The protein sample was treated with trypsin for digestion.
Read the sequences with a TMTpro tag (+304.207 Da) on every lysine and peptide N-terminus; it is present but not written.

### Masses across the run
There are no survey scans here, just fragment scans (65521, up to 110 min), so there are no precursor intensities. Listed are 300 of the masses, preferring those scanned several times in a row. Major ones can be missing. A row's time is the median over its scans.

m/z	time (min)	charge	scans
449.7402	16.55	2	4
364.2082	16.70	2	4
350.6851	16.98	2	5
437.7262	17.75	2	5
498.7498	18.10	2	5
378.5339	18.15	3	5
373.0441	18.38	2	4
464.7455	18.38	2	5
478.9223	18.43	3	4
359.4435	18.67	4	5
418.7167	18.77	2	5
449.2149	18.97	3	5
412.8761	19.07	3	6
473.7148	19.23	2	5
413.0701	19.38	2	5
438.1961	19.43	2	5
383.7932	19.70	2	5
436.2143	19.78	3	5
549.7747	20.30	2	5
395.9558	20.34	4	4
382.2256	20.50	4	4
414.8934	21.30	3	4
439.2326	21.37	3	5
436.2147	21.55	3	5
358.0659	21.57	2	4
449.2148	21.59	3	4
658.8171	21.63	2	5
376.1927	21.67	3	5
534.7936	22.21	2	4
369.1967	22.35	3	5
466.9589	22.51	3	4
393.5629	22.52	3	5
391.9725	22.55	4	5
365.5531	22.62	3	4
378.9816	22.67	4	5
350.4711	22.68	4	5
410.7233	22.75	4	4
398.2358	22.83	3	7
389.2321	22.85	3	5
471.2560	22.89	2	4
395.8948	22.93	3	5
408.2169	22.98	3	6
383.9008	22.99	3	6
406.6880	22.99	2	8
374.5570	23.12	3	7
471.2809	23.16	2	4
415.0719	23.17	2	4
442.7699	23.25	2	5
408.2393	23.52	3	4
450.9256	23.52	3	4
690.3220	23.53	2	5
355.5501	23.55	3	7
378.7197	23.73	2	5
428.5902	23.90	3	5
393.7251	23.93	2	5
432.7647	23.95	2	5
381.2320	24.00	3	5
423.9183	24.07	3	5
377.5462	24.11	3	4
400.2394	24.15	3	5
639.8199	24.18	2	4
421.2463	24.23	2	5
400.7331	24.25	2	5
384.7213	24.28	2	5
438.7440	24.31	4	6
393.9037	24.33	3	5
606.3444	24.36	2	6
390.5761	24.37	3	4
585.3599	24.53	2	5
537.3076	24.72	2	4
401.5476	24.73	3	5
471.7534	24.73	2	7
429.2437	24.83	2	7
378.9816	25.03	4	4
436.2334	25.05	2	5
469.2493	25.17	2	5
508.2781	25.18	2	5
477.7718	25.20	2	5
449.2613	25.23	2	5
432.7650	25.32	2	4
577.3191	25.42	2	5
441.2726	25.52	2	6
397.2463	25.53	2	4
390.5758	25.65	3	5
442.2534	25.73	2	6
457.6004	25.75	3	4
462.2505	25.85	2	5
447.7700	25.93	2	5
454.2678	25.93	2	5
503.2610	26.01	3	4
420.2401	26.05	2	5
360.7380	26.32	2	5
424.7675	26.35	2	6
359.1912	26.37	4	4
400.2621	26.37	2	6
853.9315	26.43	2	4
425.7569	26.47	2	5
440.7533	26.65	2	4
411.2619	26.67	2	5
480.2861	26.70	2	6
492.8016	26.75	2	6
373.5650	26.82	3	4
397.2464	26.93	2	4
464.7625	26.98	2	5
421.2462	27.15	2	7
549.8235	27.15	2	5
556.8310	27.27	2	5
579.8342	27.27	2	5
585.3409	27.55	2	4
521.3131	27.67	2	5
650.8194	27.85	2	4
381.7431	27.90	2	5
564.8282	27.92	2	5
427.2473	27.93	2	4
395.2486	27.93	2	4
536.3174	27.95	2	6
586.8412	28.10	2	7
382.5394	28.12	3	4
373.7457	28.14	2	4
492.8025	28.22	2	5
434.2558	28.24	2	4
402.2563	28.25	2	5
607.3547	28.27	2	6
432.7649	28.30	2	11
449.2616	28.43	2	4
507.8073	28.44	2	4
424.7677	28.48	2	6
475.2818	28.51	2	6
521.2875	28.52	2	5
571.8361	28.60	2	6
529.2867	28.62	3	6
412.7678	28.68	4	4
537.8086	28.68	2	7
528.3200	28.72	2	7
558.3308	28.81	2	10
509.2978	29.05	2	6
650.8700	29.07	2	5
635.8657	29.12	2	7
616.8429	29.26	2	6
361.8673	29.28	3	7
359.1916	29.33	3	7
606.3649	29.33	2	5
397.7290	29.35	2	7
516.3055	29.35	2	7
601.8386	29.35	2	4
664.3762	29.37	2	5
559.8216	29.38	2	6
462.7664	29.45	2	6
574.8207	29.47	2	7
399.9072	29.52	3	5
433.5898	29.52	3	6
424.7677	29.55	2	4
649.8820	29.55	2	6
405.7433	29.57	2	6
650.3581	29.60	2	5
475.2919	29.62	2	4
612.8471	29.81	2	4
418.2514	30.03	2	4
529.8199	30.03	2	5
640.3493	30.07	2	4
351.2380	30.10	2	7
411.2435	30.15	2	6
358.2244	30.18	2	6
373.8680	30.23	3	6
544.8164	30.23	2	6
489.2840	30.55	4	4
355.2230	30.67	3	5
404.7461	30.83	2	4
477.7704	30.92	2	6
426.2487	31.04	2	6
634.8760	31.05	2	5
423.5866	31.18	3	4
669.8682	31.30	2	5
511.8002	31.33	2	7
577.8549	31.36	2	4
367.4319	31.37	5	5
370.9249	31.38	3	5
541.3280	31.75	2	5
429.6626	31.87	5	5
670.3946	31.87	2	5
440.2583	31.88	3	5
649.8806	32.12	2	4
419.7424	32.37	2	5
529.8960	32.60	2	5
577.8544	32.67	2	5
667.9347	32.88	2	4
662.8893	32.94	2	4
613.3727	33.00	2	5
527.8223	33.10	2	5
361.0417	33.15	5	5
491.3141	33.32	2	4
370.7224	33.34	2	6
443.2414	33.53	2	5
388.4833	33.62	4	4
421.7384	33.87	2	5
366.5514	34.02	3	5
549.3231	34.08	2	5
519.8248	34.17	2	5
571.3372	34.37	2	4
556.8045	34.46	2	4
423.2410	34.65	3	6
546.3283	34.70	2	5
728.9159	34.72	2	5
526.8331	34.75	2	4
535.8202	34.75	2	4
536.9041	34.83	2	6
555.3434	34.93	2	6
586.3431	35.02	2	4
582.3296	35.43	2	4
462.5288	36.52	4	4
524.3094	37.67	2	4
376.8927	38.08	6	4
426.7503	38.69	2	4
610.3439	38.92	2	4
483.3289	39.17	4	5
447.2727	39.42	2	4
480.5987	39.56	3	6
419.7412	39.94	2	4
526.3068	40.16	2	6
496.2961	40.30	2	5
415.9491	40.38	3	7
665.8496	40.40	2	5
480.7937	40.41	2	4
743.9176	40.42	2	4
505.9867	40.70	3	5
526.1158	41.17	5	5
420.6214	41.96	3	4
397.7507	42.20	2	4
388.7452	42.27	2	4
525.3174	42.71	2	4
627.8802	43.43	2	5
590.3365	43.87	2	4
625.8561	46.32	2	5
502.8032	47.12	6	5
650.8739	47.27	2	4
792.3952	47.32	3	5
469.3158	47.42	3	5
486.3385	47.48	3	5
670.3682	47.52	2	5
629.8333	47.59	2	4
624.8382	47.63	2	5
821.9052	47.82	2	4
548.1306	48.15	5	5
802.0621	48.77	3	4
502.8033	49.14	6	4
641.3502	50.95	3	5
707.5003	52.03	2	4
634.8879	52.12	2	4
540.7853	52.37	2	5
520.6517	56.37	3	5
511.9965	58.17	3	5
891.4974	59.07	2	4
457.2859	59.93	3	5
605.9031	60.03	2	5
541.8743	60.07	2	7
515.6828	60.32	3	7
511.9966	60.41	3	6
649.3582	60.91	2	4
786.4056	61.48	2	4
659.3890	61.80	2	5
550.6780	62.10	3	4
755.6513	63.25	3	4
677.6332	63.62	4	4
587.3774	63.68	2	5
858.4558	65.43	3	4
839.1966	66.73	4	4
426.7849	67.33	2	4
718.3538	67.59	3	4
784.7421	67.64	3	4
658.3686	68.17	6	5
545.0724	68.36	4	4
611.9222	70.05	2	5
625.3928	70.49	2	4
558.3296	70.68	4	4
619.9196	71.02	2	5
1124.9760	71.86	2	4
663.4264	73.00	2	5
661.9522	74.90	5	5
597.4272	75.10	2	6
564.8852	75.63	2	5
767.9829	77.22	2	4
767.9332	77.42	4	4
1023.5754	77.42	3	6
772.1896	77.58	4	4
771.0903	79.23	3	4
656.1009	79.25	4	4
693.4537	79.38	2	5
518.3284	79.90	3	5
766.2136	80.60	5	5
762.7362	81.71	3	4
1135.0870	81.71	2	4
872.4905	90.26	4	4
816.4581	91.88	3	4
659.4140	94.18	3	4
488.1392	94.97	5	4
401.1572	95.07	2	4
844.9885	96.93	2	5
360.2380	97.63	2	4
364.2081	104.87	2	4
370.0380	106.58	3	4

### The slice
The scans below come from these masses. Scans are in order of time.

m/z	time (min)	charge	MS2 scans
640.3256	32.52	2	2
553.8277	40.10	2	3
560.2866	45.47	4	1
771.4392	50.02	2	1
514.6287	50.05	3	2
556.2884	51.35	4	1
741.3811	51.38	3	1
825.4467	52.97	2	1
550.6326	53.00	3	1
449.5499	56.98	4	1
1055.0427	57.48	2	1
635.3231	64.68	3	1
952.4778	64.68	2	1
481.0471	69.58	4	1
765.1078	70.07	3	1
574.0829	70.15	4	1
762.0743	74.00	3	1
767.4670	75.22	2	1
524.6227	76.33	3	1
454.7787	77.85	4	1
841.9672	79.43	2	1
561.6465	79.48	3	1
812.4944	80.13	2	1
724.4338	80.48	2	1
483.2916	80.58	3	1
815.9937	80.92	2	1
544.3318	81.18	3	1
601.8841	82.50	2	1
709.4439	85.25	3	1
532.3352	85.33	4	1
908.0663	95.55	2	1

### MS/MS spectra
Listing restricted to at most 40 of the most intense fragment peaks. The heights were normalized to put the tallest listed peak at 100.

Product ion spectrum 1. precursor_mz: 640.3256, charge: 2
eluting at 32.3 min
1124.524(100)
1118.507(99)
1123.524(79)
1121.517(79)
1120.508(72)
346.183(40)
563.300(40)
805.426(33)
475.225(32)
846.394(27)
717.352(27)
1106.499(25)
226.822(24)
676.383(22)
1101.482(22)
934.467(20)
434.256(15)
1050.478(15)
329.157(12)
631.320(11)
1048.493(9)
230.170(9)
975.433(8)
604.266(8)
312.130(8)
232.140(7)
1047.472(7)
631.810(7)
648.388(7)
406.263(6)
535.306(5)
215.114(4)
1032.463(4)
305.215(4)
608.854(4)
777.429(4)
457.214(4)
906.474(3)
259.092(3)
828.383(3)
Annotation: 232.140 is y(2), 346.183 is y(3), 475.225 is y(4), 604.266 is y(5), 717.352 is y(6), 846.394 is y(7), 434.256 is b(1), 563.300 is b(2), 676.383 is b(3), 805.426 is b(4), 934.467 is b(5), 215.114 is y(2)-NH3, 329.157 is y(3)-NH3, 457.214 is y(4)-H2O, 828.383 is y(7)-H2O, 406.263 is a(1), 535.306 is a(2), 648.388 is a(3), 777.429 is a(4), 906.474 is a(5), 631.320 is prec-H2O(2+), 631.810 is prec-NH3(2+), 305.215 is whole tag
Top candidate: EEIEENGR
Match probability: 99%

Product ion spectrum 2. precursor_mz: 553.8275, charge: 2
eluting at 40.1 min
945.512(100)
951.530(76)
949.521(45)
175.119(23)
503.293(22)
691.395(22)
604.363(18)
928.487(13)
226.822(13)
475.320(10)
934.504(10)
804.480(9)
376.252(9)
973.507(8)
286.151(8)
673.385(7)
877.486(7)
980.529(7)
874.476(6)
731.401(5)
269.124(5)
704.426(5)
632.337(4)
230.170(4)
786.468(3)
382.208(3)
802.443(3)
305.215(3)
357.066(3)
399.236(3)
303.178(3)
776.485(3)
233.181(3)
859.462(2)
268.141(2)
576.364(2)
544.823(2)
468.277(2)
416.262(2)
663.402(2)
Annotation: 175.119 is y(1), 303.178 is y(2), 416.262 is y(3), 503.293 is y(4), 632.337 is y(5), 731.401 is y(6), 376.252 is b(1), 475.320 is b(2), 604.363 is b(3), 691.395 is b(4), 804.480 is b(5), 286.151 is y(2)-NH3, 399.236 is y(3)-NH3, 673.385 is b(4)-H2O, 786.468 is b(5)-H2O, 576.364 is a(3), 663.402 is a(4), 776.485 is a(5), 544.823 is prec-H2O(2+), 305.215 is whole tag
Top candidate: AVESLQR
Match probability: 99%

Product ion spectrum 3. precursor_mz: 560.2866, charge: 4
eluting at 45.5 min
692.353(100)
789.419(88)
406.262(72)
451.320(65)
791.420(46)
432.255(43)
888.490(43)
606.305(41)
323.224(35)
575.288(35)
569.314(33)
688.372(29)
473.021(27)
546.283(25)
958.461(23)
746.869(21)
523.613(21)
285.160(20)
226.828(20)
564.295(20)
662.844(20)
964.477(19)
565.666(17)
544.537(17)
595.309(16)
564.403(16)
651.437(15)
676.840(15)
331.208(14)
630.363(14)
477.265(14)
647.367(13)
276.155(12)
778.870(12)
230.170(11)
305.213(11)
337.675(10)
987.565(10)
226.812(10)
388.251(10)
Annotation: 331.208 is y(3), 432.255 is y(4), 569.314 is y(5), 285.160 is y(5)(2+), 606.305 is b(3), 595.309 is b(8)(2+), 676.840 is b(9)(2+), 778.870 is b(11)(2+), 276.155 is y(5)-H2O(2+), 305.213 is whole tag
Top candidate: GEDLREQGYM[Oxidation]GLHTVGR
Match probability: 90%
Probably mixed in: DGSQVVTLNQGTR (3+, m/z 560.31): 477.265 is b(2), 564.295 is b(3), 575.288 is y(5), 688.372 is y(6), 692.353 is b(4), 789.419 is y(7), 791.420 is b(5), 888.490 is y(8)

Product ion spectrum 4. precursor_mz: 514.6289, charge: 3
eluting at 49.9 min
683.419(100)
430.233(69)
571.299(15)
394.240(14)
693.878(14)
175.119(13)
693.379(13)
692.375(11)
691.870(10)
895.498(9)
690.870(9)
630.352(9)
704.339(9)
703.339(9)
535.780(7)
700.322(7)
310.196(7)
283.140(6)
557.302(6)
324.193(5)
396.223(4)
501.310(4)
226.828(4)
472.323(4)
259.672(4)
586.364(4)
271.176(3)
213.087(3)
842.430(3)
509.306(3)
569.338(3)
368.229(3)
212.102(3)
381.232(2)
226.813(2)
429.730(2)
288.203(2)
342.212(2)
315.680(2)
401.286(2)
Annotation: 175.119 is y(1), 288.203 is y(2), 401.286 is y(3), 472.323 is y(4), 586.364 is y(5), 683.419 is y(6), 342.212 is y(6)(2+), 895.498 is y(8), 259.672 is b(2)(2+), 324.193 is b(3)(2+), 430.233 is b(5)(2+), 535.780 is b(7)(2+), 571.299 is b(8)(2+), 271.176 is y(2)-NH3, 569.338 is y(5)-NH3, 501.310 is b(2)-NH3, 630.352 is b(3)-NH3, 315.680 is b(3)-NH3(2+), 842.430 is b(5)-NH3, 212.102 is int. PN, 213.087 is int. PD, 283.140 is int. PNA, 396.223 is int. PNAL, 509.306 is int. PNALL
Top candidate: GREPDPNALLR
Match probability: 99%

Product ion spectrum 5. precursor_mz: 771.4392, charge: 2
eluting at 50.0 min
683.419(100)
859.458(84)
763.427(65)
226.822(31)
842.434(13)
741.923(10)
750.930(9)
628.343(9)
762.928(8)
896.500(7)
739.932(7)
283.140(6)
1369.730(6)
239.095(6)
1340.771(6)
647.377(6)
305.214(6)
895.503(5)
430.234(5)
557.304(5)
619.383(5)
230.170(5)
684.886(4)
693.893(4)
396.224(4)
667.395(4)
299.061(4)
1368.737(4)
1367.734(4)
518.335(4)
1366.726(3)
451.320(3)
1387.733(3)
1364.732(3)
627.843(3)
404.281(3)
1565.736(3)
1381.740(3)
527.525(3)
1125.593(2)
The same neutral mass as scan 4, at another charge and at about the same time. Shared peaks include that scan's b(5)(2+), y(6) and y(8).
Annotation: 683.419 is y(6), 895.503 is y(8), 518.335 is b(2), 647.377 is b(3), 859.458 is b(5), 430.234 is b(5)(2+), 627.843 is b(9)(2+), 1367.734 is b(10), 842.434 is b(5)-NH3, 619.383 is a(3), 762.928 is prec-NH3(2+), 283.140 is int. PNA, 396.224 is int. PNAL, 305.214 is whole tag, 1368.737 is b(10)+i
Top candidate: GREPDPNALLR
Match probability: 95%

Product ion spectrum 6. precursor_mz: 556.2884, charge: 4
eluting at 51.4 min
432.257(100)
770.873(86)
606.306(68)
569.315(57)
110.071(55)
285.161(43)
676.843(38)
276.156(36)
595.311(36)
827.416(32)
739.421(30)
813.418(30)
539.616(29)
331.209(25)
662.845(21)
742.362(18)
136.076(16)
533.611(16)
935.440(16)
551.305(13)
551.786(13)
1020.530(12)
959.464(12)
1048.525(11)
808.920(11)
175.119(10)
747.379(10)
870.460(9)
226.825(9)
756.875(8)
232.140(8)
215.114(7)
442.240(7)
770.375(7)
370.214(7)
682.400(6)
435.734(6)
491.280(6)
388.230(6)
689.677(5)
Compared with scan 3, the neutral mass is about 15.99 Da lighter. The peaks in common include scan 3's b(3), b(8)(2+), b(9)(2+), y(3), y(4), y(5) and y(5)(2+). Shifted by that mass, divided by the ion's charge: scan 3's b(11)(2+) to 770.873.
Annotation: 175.119 is y(1), 232.140 is y(2), 331.209 is y(3), 432.257 is y(4), 569.315 is y(5), 285.161 is y(5)(2+), 682.400 is y(6), 739.421 is y(7), 370.214 is y(7)(2+), 870.460 is y(8), 435.734 is y(8)(2+), 808.920 is y(14)(2+), 539.616 is y(14)(3+), 491.280 is b(2), 606.306 is b(3), 595.311 is b(8)(2+), 676.843 is b(9)(2+), 742.362 is b(10)(2+), 770.873 is b(11)(2+), 827.416 is b(12)(2+), 215.114 is y(2)-NH3, 551.305 is y(5)-H2O, 276.156 is y(5)-H2O(2+), 551.786 is prec-H2O(4+), 110.071 is imm. H, 136.076 is imm. Y
Top candidate: GEDLREQGYMGLHTVGR
Match probability: 99%

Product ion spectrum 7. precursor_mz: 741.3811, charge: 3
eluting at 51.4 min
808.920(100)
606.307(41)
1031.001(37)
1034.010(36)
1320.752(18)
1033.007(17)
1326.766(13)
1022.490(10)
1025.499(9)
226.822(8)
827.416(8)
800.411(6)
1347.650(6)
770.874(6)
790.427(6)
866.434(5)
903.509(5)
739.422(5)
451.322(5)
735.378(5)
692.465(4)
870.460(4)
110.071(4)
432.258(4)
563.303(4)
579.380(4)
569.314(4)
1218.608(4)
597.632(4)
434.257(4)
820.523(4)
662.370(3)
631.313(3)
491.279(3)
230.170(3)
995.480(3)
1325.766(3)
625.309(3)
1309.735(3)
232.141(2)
The same neutral mass as scan 6, at another charge and at about the same time. Shared peaks include scan 6's b(11)(2+), b(12)(2+), y(2), y(4), y(5), y(7), y(8) and y(14)(2+).
Annotation: 232.141 is y(2), 432.258 is y(4), 569.314 is y(5), 739.422 is y(7), 870.460 is y(8), 1218.608 is y(11), 1347.650 is y(12), 808.920 is y(14)(2+), 866.434 is y(15)(2+), 491.279 is b(2), 606.307 is b(3), 770.874 is b(11)(2+), 827.416 is b(12)(2+), 800.411 is y(14)-NH3(2+), 735.378 is prec-H2O(3+), 110.071 is imm. H
Top candidate: GEDLREQGYMGLHTVGR
Match probability: 99%

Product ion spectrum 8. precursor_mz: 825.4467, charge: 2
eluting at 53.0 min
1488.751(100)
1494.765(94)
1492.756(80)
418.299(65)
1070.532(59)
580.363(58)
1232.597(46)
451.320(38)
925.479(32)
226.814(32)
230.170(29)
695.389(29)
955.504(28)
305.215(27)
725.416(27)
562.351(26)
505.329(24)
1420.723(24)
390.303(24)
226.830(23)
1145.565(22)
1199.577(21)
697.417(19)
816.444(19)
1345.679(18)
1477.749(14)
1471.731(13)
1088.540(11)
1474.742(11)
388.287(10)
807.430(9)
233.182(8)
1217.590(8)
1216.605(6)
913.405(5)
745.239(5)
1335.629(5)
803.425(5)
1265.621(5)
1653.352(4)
Annotation: 451.320 is y(1), 580.363 is y(2), 695.389 is y(3), 925.479 is y(5), 1088.540 is y(6), 1145.565 is y(7), 1232.597 is y(8), 418.299 is b(1), 505.329 is b(2), 562.351 is b(3), 725.416 is b(4), 955.504 is b(6), 1070.532 is b(7), 1199.577 is b(8), 390.303 is a(1), 697.417 is a(4), 816.444 is prec-H2O(2+), 305.215 is whole tag
Top candidate: LSGYTEDEK
Match probability: 99%

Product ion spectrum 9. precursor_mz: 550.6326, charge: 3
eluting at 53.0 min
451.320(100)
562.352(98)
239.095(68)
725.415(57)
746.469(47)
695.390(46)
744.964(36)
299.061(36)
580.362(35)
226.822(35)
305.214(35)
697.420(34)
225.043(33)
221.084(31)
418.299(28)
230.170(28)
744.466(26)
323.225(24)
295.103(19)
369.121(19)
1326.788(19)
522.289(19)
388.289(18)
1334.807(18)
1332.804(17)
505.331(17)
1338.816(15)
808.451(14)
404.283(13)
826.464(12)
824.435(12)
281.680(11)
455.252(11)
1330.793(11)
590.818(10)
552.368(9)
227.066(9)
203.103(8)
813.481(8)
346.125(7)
The same neutral mass as scan 8, at another charge and at about the same time. Recurring here: scan 8's b(1), b(2), b(3), b(4), y(1), y(2) and y(3).
Annotation: 451.320 is y(1), 580.362 is y(2), 695.390 is y(3), 824.435 is y(4), 418.299 is b(1), 505.331 is b(2), 562.352 is b(3), 725.415 is b(4), 826.464 is b(5), 281.680 is y(2)-H2O(2+), 808.451 is b(5)-H2O, 697.420 is a(4), 346.125 is int. TED, 305.214 is whole tag
Top candidate: LSGYTEDEK
Match probability: 99%

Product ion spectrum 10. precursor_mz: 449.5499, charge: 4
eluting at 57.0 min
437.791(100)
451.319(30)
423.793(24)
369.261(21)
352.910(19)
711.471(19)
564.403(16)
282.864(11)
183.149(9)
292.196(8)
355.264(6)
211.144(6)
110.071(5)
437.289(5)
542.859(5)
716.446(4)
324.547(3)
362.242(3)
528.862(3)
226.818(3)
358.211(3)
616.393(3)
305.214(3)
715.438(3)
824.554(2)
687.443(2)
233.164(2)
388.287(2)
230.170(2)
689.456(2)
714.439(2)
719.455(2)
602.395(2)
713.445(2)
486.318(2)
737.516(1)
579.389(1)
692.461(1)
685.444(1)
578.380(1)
Annotation: 451.319 is y(1), 564.403 is y(2), 711.471 is y(3), 824.554 is y(4), 737.516 is b(1), 369.261 is b(1)(2+), 437.791 is b(2)(2+), 292.196 is b(2)(3+), 486.318 is b(3)(2+), 324.547 is b(3)(3+), 542.859 is b(4)(2+), 362.242 is b(4)(3+), 616.393 is b(5)(2+), 183.149 is int. PL-CO, 211.144 is int. PL, 358.211 is int. PLF, 110.071 is imm. H, 305.214 is whole tag
Top candidate: KHPLFIK
Match probability: 99%

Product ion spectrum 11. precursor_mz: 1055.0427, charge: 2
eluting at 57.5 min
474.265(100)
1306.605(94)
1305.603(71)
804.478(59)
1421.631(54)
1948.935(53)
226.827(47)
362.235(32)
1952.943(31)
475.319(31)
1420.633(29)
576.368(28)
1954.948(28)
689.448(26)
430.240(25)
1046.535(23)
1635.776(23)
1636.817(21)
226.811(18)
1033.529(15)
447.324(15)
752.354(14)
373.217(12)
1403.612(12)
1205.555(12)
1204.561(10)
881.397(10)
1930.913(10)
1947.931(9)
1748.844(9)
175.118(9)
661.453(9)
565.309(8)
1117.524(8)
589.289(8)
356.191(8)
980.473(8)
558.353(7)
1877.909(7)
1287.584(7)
Annotation: 175.118 is y(1), 373.217 is y(3), 474.265 is y(4), 589.289 is y(5), 752.354 is y(6), 881.397 is y(7), 980.473 is y(8), 1117.524 is y(9), 1204.561 is y(10), 1305.603 is y(11), 1420.633 is y(12), 362.235 is b(1), 475.319 is b(2), 576.368 is b(3), 689.448 is b(4), 804.478 is b(5), 565.309 is b(8)(2+), 356.191 is y(3)-NH3, 1287.584 is y(11)-H2O, 1403.612 is y(12)-NH3, 558.353 is b(3)-H2O, 447.324 is a(2), 661.453 is a(4), 1046.535 is prec-NH3(2+), 1205.555 is y(10)+i, 1306.605 is y(11)+i
Top candidate: GITIN[Deamidated]TSHVEYDTPTR
Match probability: 99%

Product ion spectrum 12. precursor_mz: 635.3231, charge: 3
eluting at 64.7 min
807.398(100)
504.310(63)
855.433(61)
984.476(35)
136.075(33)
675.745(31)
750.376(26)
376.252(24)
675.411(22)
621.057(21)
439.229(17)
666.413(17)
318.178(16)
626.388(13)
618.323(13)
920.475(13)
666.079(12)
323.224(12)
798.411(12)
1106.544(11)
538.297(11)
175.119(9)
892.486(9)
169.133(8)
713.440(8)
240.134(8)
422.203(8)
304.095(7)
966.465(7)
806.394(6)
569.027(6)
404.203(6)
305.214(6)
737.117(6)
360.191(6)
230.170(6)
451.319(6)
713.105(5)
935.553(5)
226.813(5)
Annotation: 175.119 is y(1), 439.229 is y(3), 538.297 is y(4), 318.178 is y(5)(2+), 798.411 is y(6), 855.433 is y(7), 984.476 is y(8), 376.252 is b(1), 504.310 is b(2), 750.376 is b(4), 807.398 is b(5), 920.475 is b(6), 1106.544 is b(8), 422.203 is y(3)-NH3, 966.465 is y(8)-H2O, 618.323 is b(3)-NH3, 892.486 is a(6), 304.095 is int. MDG, 360.191 is int. YPV, 136.075 is imm. Y, 305.214 is whole tag
Top candidate: AQMDGLEGYPVYTR
Match probability: 99%

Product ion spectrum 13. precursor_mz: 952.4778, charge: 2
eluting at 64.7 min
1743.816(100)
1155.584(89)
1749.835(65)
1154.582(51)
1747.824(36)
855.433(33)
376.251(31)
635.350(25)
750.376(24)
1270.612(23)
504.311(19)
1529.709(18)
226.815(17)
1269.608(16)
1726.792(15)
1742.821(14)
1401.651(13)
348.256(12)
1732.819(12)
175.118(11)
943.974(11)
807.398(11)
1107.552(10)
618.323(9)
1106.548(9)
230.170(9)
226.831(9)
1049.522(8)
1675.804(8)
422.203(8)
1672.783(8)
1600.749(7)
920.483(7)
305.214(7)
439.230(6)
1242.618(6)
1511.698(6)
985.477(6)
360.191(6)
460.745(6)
Same neutral mass as scan 12, at another charge and at about the same time. Recurring here: that scan's b(2), b(4), b(5), b(6), b(8), y(1), y(3) and y(7).
Annotation: 175.118 is y(1), 439.230 is y(3), 855.433 is y(7), 1154.582 is y(10), 376.251 is b(1), 504.311 is b(2), 635.350 is b(3), 750.376 is b(4), 807.398 is b(5), 920.483 is b(6), 1049.522 is b(7), 1106.548 is b(8), 1269.608 is b(9), 422.203 is y(3)-NH3, 618.323 is b(3)-NH3, 348.256 is a(1), 943.974 is prec-NH3(2+), 360.191 is int. YPV, 305.214 is whole tag, 1107.552 is b(8)+i, 1270.612 is b(9)+i
Top candidate: AQMDGLEGYPVYTR
Match probability: 99%

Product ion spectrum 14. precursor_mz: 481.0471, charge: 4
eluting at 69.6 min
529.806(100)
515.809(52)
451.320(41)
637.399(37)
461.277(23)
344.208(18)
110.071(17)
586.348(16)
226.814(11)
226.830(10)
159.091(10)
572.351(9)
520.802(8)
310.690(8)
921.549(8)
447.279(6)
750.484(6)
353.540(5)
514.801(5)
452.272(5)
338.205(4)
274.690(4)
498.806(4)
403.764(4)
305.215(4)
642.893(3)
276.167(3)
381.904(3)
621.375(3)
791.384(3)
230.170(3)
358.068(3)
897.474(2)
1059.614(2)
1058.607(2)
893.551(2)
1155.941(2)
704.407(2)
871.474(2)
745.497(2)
Annotation: 451.320 is y(1), 637.399 is y(2), 750.484 is y(3), 921.549 is b(5), 461.277 is b(5)(2+), 1058.607 is b(6), 529.806 is b(6)(2+), 353.540 is b(6)(3+), 586.348 is b(7)(2+), 642.893 is b(8)(2+), 310.690 is y(2)-NH3(2+), 704.407 is b(3)-NH3, 452.272 is b(5)-H2O(2+), 520.802 is b(6)-H2O(2+), 893.551 is a(5), 110.071 is imm. H, 159.091 is imm. W, 305.215 is whole tag, 1059.614 is b(6)+i
Top candidate: RPYISHLLWK
Match probability: 90%

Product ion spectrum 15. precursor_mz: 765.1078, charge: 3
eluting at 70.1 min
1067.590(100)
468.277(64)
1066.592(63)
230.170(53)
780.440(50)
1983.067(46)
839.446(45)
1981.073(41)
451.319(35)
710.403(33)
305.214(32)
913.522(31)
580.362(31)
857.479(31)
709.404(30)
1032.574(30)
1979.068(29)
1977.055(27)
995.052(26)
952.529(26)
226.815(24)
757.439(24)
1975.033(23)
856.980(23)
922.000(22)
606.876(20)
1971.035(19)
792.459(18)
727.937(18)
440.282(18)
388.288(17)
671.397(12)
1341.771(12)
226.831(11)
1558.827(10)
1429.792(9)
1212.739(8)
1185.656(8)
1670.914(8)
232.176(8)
Annotation: 451.319 is y(1), 580.362 is y(2), 709.404 is y(3), 780.440 is y(4), 1212.739 is y(5), 606.876 is y(5)(2+), 671.397 is y(6)(2+), 727.937 is y(7)(2+), 792.459 is y(8)(2+), 856.980 is y(9)(2+), 913.522 is y(10)(2+), 468.277 is b(1), 710.403 is b(3), 839.446 is b(4), 952.529 is b(5), 757.439 is b(7)(2+), 857.479 is b(9)(2+), 922.000 is b(10)(2+), 440.282 is a(1), 305.214 is whole tag
Top candidate: YIEEIEKAEEK
Match probability: 99%

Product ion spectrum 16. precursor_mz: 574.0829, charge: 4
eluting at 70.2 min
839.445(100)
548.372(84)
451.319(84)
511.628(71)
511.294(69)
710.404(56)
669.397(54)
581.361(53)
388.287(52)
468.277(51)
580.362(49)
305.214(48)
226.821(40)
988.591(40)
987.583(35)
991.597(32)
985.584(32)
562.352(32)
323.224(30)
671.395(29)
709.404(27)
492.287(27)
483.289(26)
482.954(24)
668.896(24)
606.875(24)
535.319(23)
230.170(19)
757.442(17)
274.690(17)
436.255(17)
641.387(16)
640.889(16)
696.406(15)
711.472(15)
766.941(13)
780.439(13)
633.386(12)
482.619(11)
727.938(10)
Same neutral mass as scan 15, in a different charge state and at about the same time. Recurring here: that scan's b(7)(2+), y(1), y(2), y(3), y(4), y(5)(2+), y(6)(2+) and y(7)(2+).
Annotation: 451.319 is y(1), 580.362 is y(2), 709.404 is y(3), 780.439 is y(4), 606.875 is y(5)(2+), 671.395 is y(6)(2+), 727.938 is y(7)(2+), 468.277 is b(1), 581.361 is b(2), 710.404 is b(3), 839.445 is b(4), 757.442 is b(7)(2+), 562.352 is y(2)-H2O, 633.386 is int. EKA, 305.214 is whole tag
Top candidate: YIEEIEKAEEK
Match probability: 99%

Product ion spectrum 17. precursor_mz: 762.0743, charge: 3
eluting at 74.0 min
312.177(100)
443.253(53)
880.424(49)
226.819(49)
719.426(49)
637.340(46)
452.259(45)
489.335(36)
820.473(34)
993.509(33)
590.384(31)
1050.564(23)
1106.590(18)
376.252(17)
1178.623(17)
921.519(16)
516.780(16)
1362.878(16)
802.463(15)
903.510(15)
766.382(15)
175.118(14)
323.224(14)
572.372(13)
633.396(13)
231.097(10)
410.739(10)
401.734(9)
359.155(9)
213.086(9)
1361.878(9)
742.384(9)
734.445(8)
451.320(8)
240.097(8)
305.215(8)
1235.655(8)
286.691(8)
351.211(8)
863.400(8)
Annotation: 175.118 is y(1), 312.177 is y(2), 637.340 is y(5), 766.382 is y(6), 880.424 is y(7), 993.509 is y(8), 1106.590 is y(9), 376.252 is b(1), 489.335 is b(2), 590.384 is b(3), 719.426 is b(4), 820.473 is b(5), 921.519 is b(6), 1050.564 is b(7), 1178.623 is b(8), 863.400 is y(7)-NH3, 572.372 is b(3)-H2O, 802.463 is b(5)-H2O, 903.510 is b(6)-H2O, 213.086 is int. TE-H2O, 231.097 is int. TE, 359.155 is int. TEQ, 305.215 is whole tag
Top candidate: AITETTEQLINEPLDHR
Match probability: 99%

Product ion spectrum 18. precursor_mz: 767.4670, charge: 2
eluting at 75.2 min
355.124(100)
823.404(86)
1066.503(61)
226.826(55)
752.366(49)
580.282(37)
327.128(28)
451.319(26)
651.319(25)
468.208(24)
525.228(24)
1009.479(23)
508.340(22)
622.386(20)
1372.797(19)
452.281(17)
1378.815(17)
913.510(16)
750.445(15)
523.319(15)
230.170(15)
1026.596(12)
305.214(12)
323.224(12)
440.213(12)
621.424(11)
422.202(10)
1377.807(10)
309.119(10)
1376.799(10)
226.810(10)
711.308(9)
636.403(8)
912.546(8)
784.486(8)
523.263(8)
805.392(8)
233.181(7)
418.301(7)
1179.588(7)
Annotation: 451.319 is y(1), 508.340 is y(2), 621.424 is y(3), 784.486 is y(4), 912.546 is y(5), 452.281 is b(1), 523.319 is b(2), 622.386 is b(3), 750.445 is b(4), 913.510 is b(5), 1026.596 is b(6), 305.214 is whole tag
Top candidate: FAVQYLGK
Match probability: 99%

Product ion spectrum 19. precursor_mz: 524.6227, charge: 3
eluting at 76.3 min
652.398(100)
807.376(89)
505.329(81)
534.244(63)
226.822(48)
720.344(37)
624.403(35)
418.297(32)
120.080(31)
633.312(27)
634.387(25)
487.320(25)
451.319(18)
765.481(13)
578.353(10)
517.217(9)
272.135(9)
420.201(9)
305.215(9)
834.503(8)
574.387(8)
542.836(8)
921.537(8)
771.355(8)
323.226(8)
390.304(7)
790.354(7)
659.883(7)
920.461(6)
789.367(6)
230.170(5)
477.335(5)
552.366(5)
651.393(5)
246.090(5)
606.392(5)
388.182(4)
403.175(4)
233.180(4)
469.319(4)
Annotation: 420.201 is y(3), 534.244 is y(4), 633.312 is y(5), 720.344 is y(6), 807.376 is y(7), 920.461 is y(8), 418.297 is b(1), 505.329 is b(2), 652.398 is b(3), 765.481 is b(4), 272.135 is y(2)-NH3, 403.175 is y(3)-NH3, 517.217 is y(4)-NH3, 789.367 is y(7)-H2O, 790.354 is y(7)-NH3, 487.320 is b(2)-H2O, 634.387 is b(3)-H2O, 834.503 is b(5)-H2O, 921.537 is b(6)-H2O, 390.304 is a(1), 477.335 is a(2), 624.403 is a(3), 246.090 is int. NM, 388.182 is int. SSVN, 120.080 is imm. F, 305.215 is whole tag
Top candidate: LSFISSVNMNR
Match probability: 99%

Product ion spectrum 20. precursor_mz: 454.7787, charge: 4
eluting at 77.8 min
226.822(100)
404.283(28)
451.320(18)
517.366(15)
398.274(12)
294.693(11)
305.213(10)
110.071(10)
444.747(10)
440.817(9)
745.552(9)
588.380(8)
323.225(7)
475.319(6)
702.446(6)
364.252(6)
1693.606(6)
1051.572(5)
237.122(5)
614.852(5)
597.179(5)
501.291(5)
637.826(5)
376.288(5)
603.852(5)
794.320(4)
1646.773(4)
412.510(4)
Annotation: 451.320 is y(1), 588.380 is y(2), 294.693 is y(2)(2+), 444.747 is y(5)(2+), 501.291 is y(6)(2+), 614.852 is y(8)(2+), 404.283 is b(1), 517.366 is b(2), 702.446 is b(4), 376.288 is a(1), 110.071 is imm. H, 305.213 is whole tag
Top candidate: VIANLLDNAHK
Match probability: 99%

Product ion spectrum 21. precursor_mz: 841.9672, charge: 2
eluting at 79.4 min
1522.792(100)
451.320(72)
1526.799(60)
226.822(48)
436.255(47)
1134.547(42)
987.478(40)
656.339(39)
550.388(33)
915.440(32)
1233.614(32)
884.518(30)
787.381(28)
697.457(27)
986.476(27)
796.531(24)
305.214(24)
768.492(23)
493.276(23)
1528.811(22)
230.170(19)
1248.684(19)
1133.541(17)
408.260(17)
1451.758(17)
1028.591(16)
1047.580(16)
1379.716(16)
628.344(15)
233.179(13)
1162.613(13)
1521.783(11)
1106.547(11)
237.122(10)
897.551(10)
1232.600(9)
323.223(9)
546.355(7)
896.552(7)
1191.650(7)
Annotation: 451.320 is y(1), 550.388 is y(2), 697.457 is y(3), 768.492 is y(4), 896.552 is y(5), 436.255 is b(1), 493.276 is b(2), 656.339 is b(3), 787.381 is b(4), 915.440 is b(5), 986.476 is b(6), 1133.541 is b(7), 408.260 is a(1), 628.344 is a(3), 305.214 is whole tag
Top candidate: MGYMQAFVK
Match probability: 99%

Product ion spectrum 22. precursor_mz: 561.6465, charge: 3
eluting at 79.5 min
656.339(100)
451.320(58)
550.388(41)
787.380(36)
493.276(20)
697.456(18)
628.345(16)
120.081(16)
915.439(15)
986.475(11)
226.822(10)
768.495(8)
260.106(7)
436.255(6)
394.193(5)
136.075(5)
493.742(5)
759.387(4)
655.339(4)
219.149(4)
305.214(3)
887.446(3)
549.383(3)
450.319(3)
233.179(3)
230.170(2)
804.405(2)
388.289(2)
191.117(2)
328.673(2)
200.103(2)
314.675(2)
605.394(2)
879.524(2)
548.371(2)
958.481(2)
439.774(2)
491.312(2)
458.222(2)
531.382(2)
Same neutral mass as scan 21, in a different charge state and at about the same time. Recurring here: that scan's b(3), b(4), b(5), b(6), y(1), y(2), y(3) and y(4).
Annotation: 451.320 is y(1), 550.388 is y(2), 697.456 is y(3), 768.495 is y(4), 436.255 is b(1), 493.276 is b(2), 656.339 is b(3), 787.380 is b(4), 915.439 is b(5), 986.475 is b(6), 879.524 is y(5)-NH3, 628.345 is a(3), 759.387 is a(4), 887.446 is a(5), 958.481 is a(6), 200.103 is int. QA, 260.106 is int. MQ, 120.081 is imm. F, 136.075 is imm. Y, 305.214 is whole tag
Top candidate: MGYMQAFVK
Match probability: 99%

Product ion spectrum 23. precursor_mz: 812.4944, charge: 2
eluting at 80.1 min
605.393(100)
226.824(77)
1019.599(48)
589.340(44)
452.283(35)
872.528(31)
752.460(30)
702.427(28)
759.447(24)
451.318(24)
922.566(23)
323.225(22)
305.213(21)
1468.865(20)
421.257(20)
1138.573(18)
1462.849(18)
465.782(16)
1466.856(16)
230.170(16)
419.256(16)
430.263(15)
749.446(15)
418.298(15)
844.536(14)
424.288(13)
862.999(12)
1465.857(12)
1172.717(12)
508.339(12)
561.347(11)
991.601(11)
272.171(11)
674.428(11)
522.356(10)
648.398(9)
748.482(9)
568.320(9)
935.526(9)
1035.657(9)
Annotation: 451.318 is y(1), 508.339 is y(2), 605.393 is y(3), 752.460 is y(4), 922.566 is y(6), 1035.657 is y(7), 1172.717 is y(8), 452.283 is b(1), 589.340 is b(2), 702.427 is b(3), 759.447 is b(4), 872.528 is b(5), 1019.599 is b(6), 424.288 is a(1), 561.347 is a(2), 674.428 is a(3), 844.536 is a(5), 991.601 is a(6), 421.257 is int. HLGL, 305.213 is whole tag
Top candidate: FHLGLFPGK
Match probability: 99%

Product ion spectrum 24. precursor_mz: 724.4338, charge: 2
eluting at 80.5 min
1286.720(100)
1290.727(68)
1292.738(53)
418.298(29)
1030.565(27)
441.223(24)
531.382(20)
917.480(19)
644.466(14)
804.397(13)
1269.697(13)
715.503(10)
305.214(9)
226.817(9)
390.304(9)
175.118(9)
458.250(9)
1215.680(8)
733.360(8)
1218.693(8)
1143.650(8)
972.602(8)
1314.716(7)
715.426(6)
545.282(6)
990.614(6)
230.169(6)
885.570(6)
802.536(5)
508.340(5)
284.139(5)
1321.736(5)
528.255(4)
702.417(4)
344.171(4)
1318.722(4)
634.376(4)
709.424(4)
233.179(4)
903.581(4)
Annotation: 175.118 is y(1), 458.250 is y(3), 545.282 is y(4), 733.360 is y(6), 804.397 is y(7), 917.480 is y(8), 1030.565 is y(9), 418.298 is b(1), 531.382 is b(2), 644.466 is b(3), 715.503 is b(4), 802.536 is b(5), 903.581 is b(6), 990.614 is b(7), 344.171 is y(2)-NH3, 441.223 is y(3)-NH3, 528.255 is y(4)-NH3, 885.570 is b(6)-H2O, 972.602 is b(7)-H2O, 390.304 is a(1), 715.426 is prec-H2O(2+), 284.139 is int. PW, 305.214 is whole tag
Top candidate: LILASTSPWR
Match probability: 99%

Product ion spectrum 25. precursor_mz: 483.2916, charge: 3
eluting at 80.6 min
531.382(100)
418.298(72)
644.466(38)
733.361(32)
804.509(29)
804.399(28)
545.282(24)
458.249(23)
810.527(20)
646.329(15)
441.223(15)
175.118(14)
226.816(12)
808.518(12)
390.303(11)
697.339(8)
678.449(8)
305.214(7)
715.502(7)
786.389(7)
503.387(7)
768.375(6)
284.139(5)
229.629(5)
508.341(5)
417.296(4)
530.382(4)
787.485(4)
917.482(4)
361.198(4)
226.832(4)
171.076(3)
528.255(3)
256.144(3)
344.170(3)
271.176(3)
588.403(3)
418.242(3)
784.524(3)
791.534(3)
The same neutral mass as scan 24, at another charge and at about the same time. Recurring here: scan 24's b(3), b(4), y(1), y(3), y(4), y(6), y(7) and y(8).
Annotation: 175.118 is y(1), 361.198 is y(2), 458.249 is y(3), 229.629 is y(3)(2+), 545.282 is y(4), 646.329 is y(5), 733.361 is y(6), 804.399 is y(7), 917.482 is y(8), 418.298 is b(1), 531.382 is b(2), 644.466 is b(3), 715.502 is b(4), 344.170 is y(2)-NH3, 441.223 is y(3)-NH3, 528.255 is y(4)-NH3, 786.389 is y(7)-H2O, 784.524 is b(5)-H2O, 390.303 is a(1), 503.387 is a(2), 256.144 is int. PW-CO, 284.139 is int. PW, 305.214 is whole tag
Top candidate: LILASTSPWR
Match probability: 99%

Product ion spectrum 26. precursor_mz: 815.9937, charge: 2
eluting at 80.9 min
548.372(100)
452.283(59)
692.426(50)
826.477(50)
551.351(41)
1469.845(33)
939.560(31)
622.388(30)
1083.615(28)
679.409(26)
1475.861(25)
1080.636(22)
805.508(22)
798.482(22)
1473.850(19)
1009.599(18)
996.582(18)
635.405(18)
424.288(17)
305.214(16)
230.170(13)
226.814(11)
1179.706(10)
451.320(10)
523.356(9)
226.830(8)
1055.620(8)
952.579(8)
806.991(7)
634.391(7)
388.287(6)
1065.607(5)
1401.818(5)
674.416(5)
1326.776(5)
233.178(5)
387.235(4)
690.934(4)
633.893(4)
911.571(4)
Annotation: 451.320 is y(1), 548.372 is y(2), 635.405 is y(3), 692.426 is y(4), 805.508 is y(5), 952.579 is y(6), 1009.599 is y(7), 1080.636 is y(8), 1179.706 is y(9), 452.283 is b(1), 551.351 is b(2), 622.388 is b(3), 679.409 is b(4), 826.477 is b(5), 939.560 is b(6), 996.582 is b(7), 1083.615 is b(8), 674.416 is y(4)-H2O, 1065.607 is b(8)-H2O, 424.288 is a(1), 523.356 is a(2), 798.482 is a(5), 911.571 is a(6), 1055.620 is a(8), 806.991 is prec-H2O(2+), 305.214 is whole tag
Top candidate: FVAGFIGSPK
Match probability: 99%

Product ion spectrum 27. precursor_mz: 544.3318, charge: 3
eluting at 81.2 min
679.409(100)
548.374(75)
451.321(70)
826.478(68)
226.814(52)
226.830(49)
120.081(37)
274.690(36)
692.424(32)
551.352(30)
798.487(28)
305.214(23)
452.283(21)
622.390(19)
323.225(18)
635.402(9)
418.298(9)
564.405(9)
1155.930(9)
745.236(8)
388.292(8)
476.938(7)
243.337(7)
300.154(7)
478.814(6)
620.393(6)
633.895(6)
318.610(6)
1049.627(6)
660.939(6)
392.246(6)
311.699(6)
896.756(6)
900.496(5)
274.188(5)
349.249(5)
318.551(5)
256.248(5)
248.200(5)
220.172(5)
The same neutral mass as scan 26, in a different charge state and at about the same time. Recurring here: that scan's b(2), b(3), b(4), b(5), y(1), y(2), y(3) and y(4).
Annotation: 451.321 is y(1), 548.374 is y(2), 274.690 is y(2)(2+), 635.402 is y(3), 692.424 is y(4), 452.283 is b(1), 551.352 is b(2), 622.390 is b(3), 679.409 is b(4), 826.478 is b(5), 798.487 is a(5), 120.081 is imm. F, 305.214 is whole tag
Top candidate: FVAGFIGSPK
Match probability: 99%

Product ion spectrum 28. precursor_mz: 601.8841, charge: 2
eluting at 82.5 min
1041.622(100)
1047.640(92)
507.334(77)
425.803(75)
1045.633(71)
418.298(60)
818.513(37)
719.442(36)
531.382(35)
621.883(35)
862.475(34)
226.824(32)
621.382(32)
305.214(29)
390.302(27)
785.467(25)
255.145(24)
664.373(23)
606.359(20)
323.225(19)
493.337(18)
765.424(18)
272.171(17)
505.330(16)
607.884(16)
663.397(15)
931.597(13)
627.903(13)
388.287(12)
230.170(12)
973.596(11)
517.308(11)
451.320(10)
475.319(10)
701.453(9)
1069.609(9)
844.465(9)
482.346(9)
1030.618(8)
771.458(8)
Annotation: 272.171 is y(2), 785.467 is y(7), 418.298 is b(1), 475.319 is b(2), 606.359 is b(3), 719.442 is b(4), 818.513 is b(5), 931.597 is b(6), 255.145 is y(2)-NH3, 390.302 is a(1), 305.214 is whole tag
Top candidate: IGMLVLPR
Match probability: 99%
Probably mixed in: IKYPMLADPTFQLTR (4+, m/z 601.35): 517.308 is y(4), 664.373 is y(5), 765.424 is y(6), 862.475 is y(7)

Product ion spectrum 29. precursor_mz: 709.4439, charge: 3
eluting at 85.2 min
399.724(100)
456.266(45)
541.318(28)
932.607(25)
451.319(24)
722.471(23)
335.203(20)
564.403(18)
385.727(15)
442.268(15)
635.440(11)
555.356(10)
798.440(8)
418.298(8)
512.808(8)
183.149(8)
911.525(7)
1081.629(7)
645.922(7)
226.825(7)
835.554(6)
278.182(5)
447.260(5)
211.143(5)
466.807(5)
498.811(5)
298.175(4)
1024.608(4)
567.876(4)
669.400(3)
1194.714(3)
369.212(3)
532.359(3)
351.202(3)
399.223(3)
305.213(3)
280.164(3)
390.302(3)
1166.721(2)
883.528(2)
Annotation: 451.319 is y(1), 564.403 is y(2), 635.440 is y(3), 722.471 is y(4), 835.554 is y(5), 932.607 is y(6), 466.807 is y(6)(2+), 418.298 is b(1), 555.356 is b(2), 278.182 is b(2)(2+), 669.400 is b(3), 335.203 is b(3)(2+), 798.440 is b(4), 399.724 is b(4)(2+), 911.525 is b(5), 456.266 is b(5)(2+), 1024.608 is b(6), 512.808 is b(6)(2+), 1081.629 is b(7), 541.318 is b(7)(2+), 1194.714 is b(8), 447.260 is b(5)-H2O(2+), 390.302 is a(1), 883.528 is a(5), 1166.721 is a(8), 183.149 is int. LP-CO, 211.143 is int. LP, 280.164 is int. PLS-H2O, 298.175 is int. PLS, 369.212 is int. PLSA, 305.213 is whole tag
Top candidate: IHNELIGLPLSALK
Match probability: 99%

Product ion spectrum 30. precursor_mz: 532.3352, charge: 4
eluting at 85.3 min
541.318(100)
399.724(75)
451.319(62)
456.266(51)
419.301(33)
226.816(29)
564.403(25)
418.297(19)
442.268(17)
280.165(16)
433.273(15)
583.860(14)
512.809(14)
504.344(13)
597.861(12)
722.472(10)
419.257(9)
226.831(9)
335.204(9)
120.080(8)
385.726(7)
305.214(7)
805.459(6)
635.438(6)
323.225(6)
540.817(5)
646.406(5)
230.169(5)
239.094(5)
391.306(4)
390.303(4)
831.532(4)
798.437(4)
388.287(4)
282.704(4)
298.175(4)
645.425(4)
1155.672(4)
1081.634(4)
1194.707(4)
Same neutral mass as scan 29, at another charge and at about the same time. The peaks in common include that scan's b(6)(2+), b(7), b(7)(2+), b(8), y(1), y(2), y(3) and y(4).
Annotation: 451.319 is y(1), 564.403 is y(2), 282.704 is y(2)(2+), 635.438 is y(3), 722.472 is y(4), 418.297 is b(1), 335.204 is b(3)(2+), 798.437 is b(4), 399.724 is b(4)(2+), 456.266 is b(5)(2+), 512.809 is b(6)(2+), 1081.634 is b(7), 541.318 is b(7)(2+), 1194.707 is b(8), 597.861 is b(8)(2+), 390.303 is a(1), 280.165 is int. PLS-H2O, 298.175 is int. PLS, 305.214 is whole tag
Top candidate: IHNELIGLPLSALK
Match probability: 99%

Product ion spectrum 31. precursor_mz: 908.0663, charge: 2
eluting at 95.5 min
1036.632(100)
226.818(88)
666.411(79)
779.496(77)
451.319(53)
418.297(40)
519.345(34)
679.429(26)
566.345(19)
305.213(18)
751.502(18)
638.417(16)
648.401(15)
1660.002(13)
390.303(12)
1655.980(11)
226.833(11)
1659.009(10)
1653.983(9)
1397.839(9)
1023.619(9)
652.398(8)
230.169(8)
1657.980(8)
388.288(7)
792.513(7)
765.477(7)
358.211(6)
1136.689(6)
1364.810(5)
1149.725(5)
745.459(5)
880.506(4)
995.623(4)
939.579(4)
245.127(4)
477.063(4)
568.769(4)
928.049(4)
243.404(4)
Annotation: 451.319 is y(1), 566.345 is y(2), 679.429 is y(3), 792.513 is y(4), 939.579 is y(5), 1036.632 is y(6), 1149.725 is y(7), 1397.839 is y(9), 418.297 is b(1), 519.345 is b(2), 666.411 is b(3), 779.496 is b(4), 1023.619 is b(6), 1364.810 is b(9), 648.401 is b(3)-H2O, 390.303 is a(1), 638.417 is a(3), 751.502 is a(4), 995.623 is a(6), 245.127 is int. PF, 358.211 is int. FIP, 305.213 is whole tag
Top candidate: LTFIPFILDK
Match probability: 99%

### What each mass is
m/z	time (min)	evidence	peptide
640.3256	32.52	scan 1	EEIEENGR
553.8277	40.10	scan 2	AVESLQR
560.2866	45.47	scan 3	GEDLREQGYM[Oxidation]GLHTVGR
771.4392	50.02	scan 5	GREPDPNALLR
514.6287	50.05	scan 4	GREPDPNALLR
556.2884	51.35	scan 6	GEDLREQGYMGLHTVGR
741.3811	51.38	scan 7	GEDLREQGYMGLHTVGR
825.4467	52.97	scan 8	LSGYTEDEK
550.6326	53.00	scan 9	LSGYTEDEK
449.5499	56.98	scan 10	KHPLFIK
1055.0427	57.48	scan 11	GITIN[Deamidated]TSHVEYDTPTR
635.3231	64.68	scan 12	AQMDGLEGYPVYTR
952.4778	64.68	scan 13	AQMDGLEGYPVYTR
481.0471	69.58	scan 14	RPYISHLLWK
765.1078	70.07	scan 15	YIEEIEKAEEK
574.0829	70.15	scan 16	YIEEIEKAEEK
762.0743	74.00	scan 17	AITETTEQLINEPLDHR
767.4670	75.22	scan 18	FAVQYLGK
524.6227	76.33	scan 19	LSFISSVNMNR
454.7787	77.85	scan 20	VIANLLDNAHK
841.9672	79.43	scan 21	MGYMQAFVK
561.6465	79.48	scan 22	MGYMQAFVK
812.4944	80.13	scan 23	FHLGLFPGK
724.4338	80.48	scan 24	LILASTSPWR
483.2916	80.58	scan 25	LILASTSPWR
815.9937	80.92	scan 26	FVAGFIGSPK
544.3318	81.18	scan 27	FVAGFIGSPK
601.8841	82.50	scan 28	IGMLVLPR
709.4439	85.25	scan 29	IHNELIGLPLSALK
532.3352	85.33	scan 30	IHNELIGLPLSALK
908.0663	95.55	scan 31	LTFIPFILDK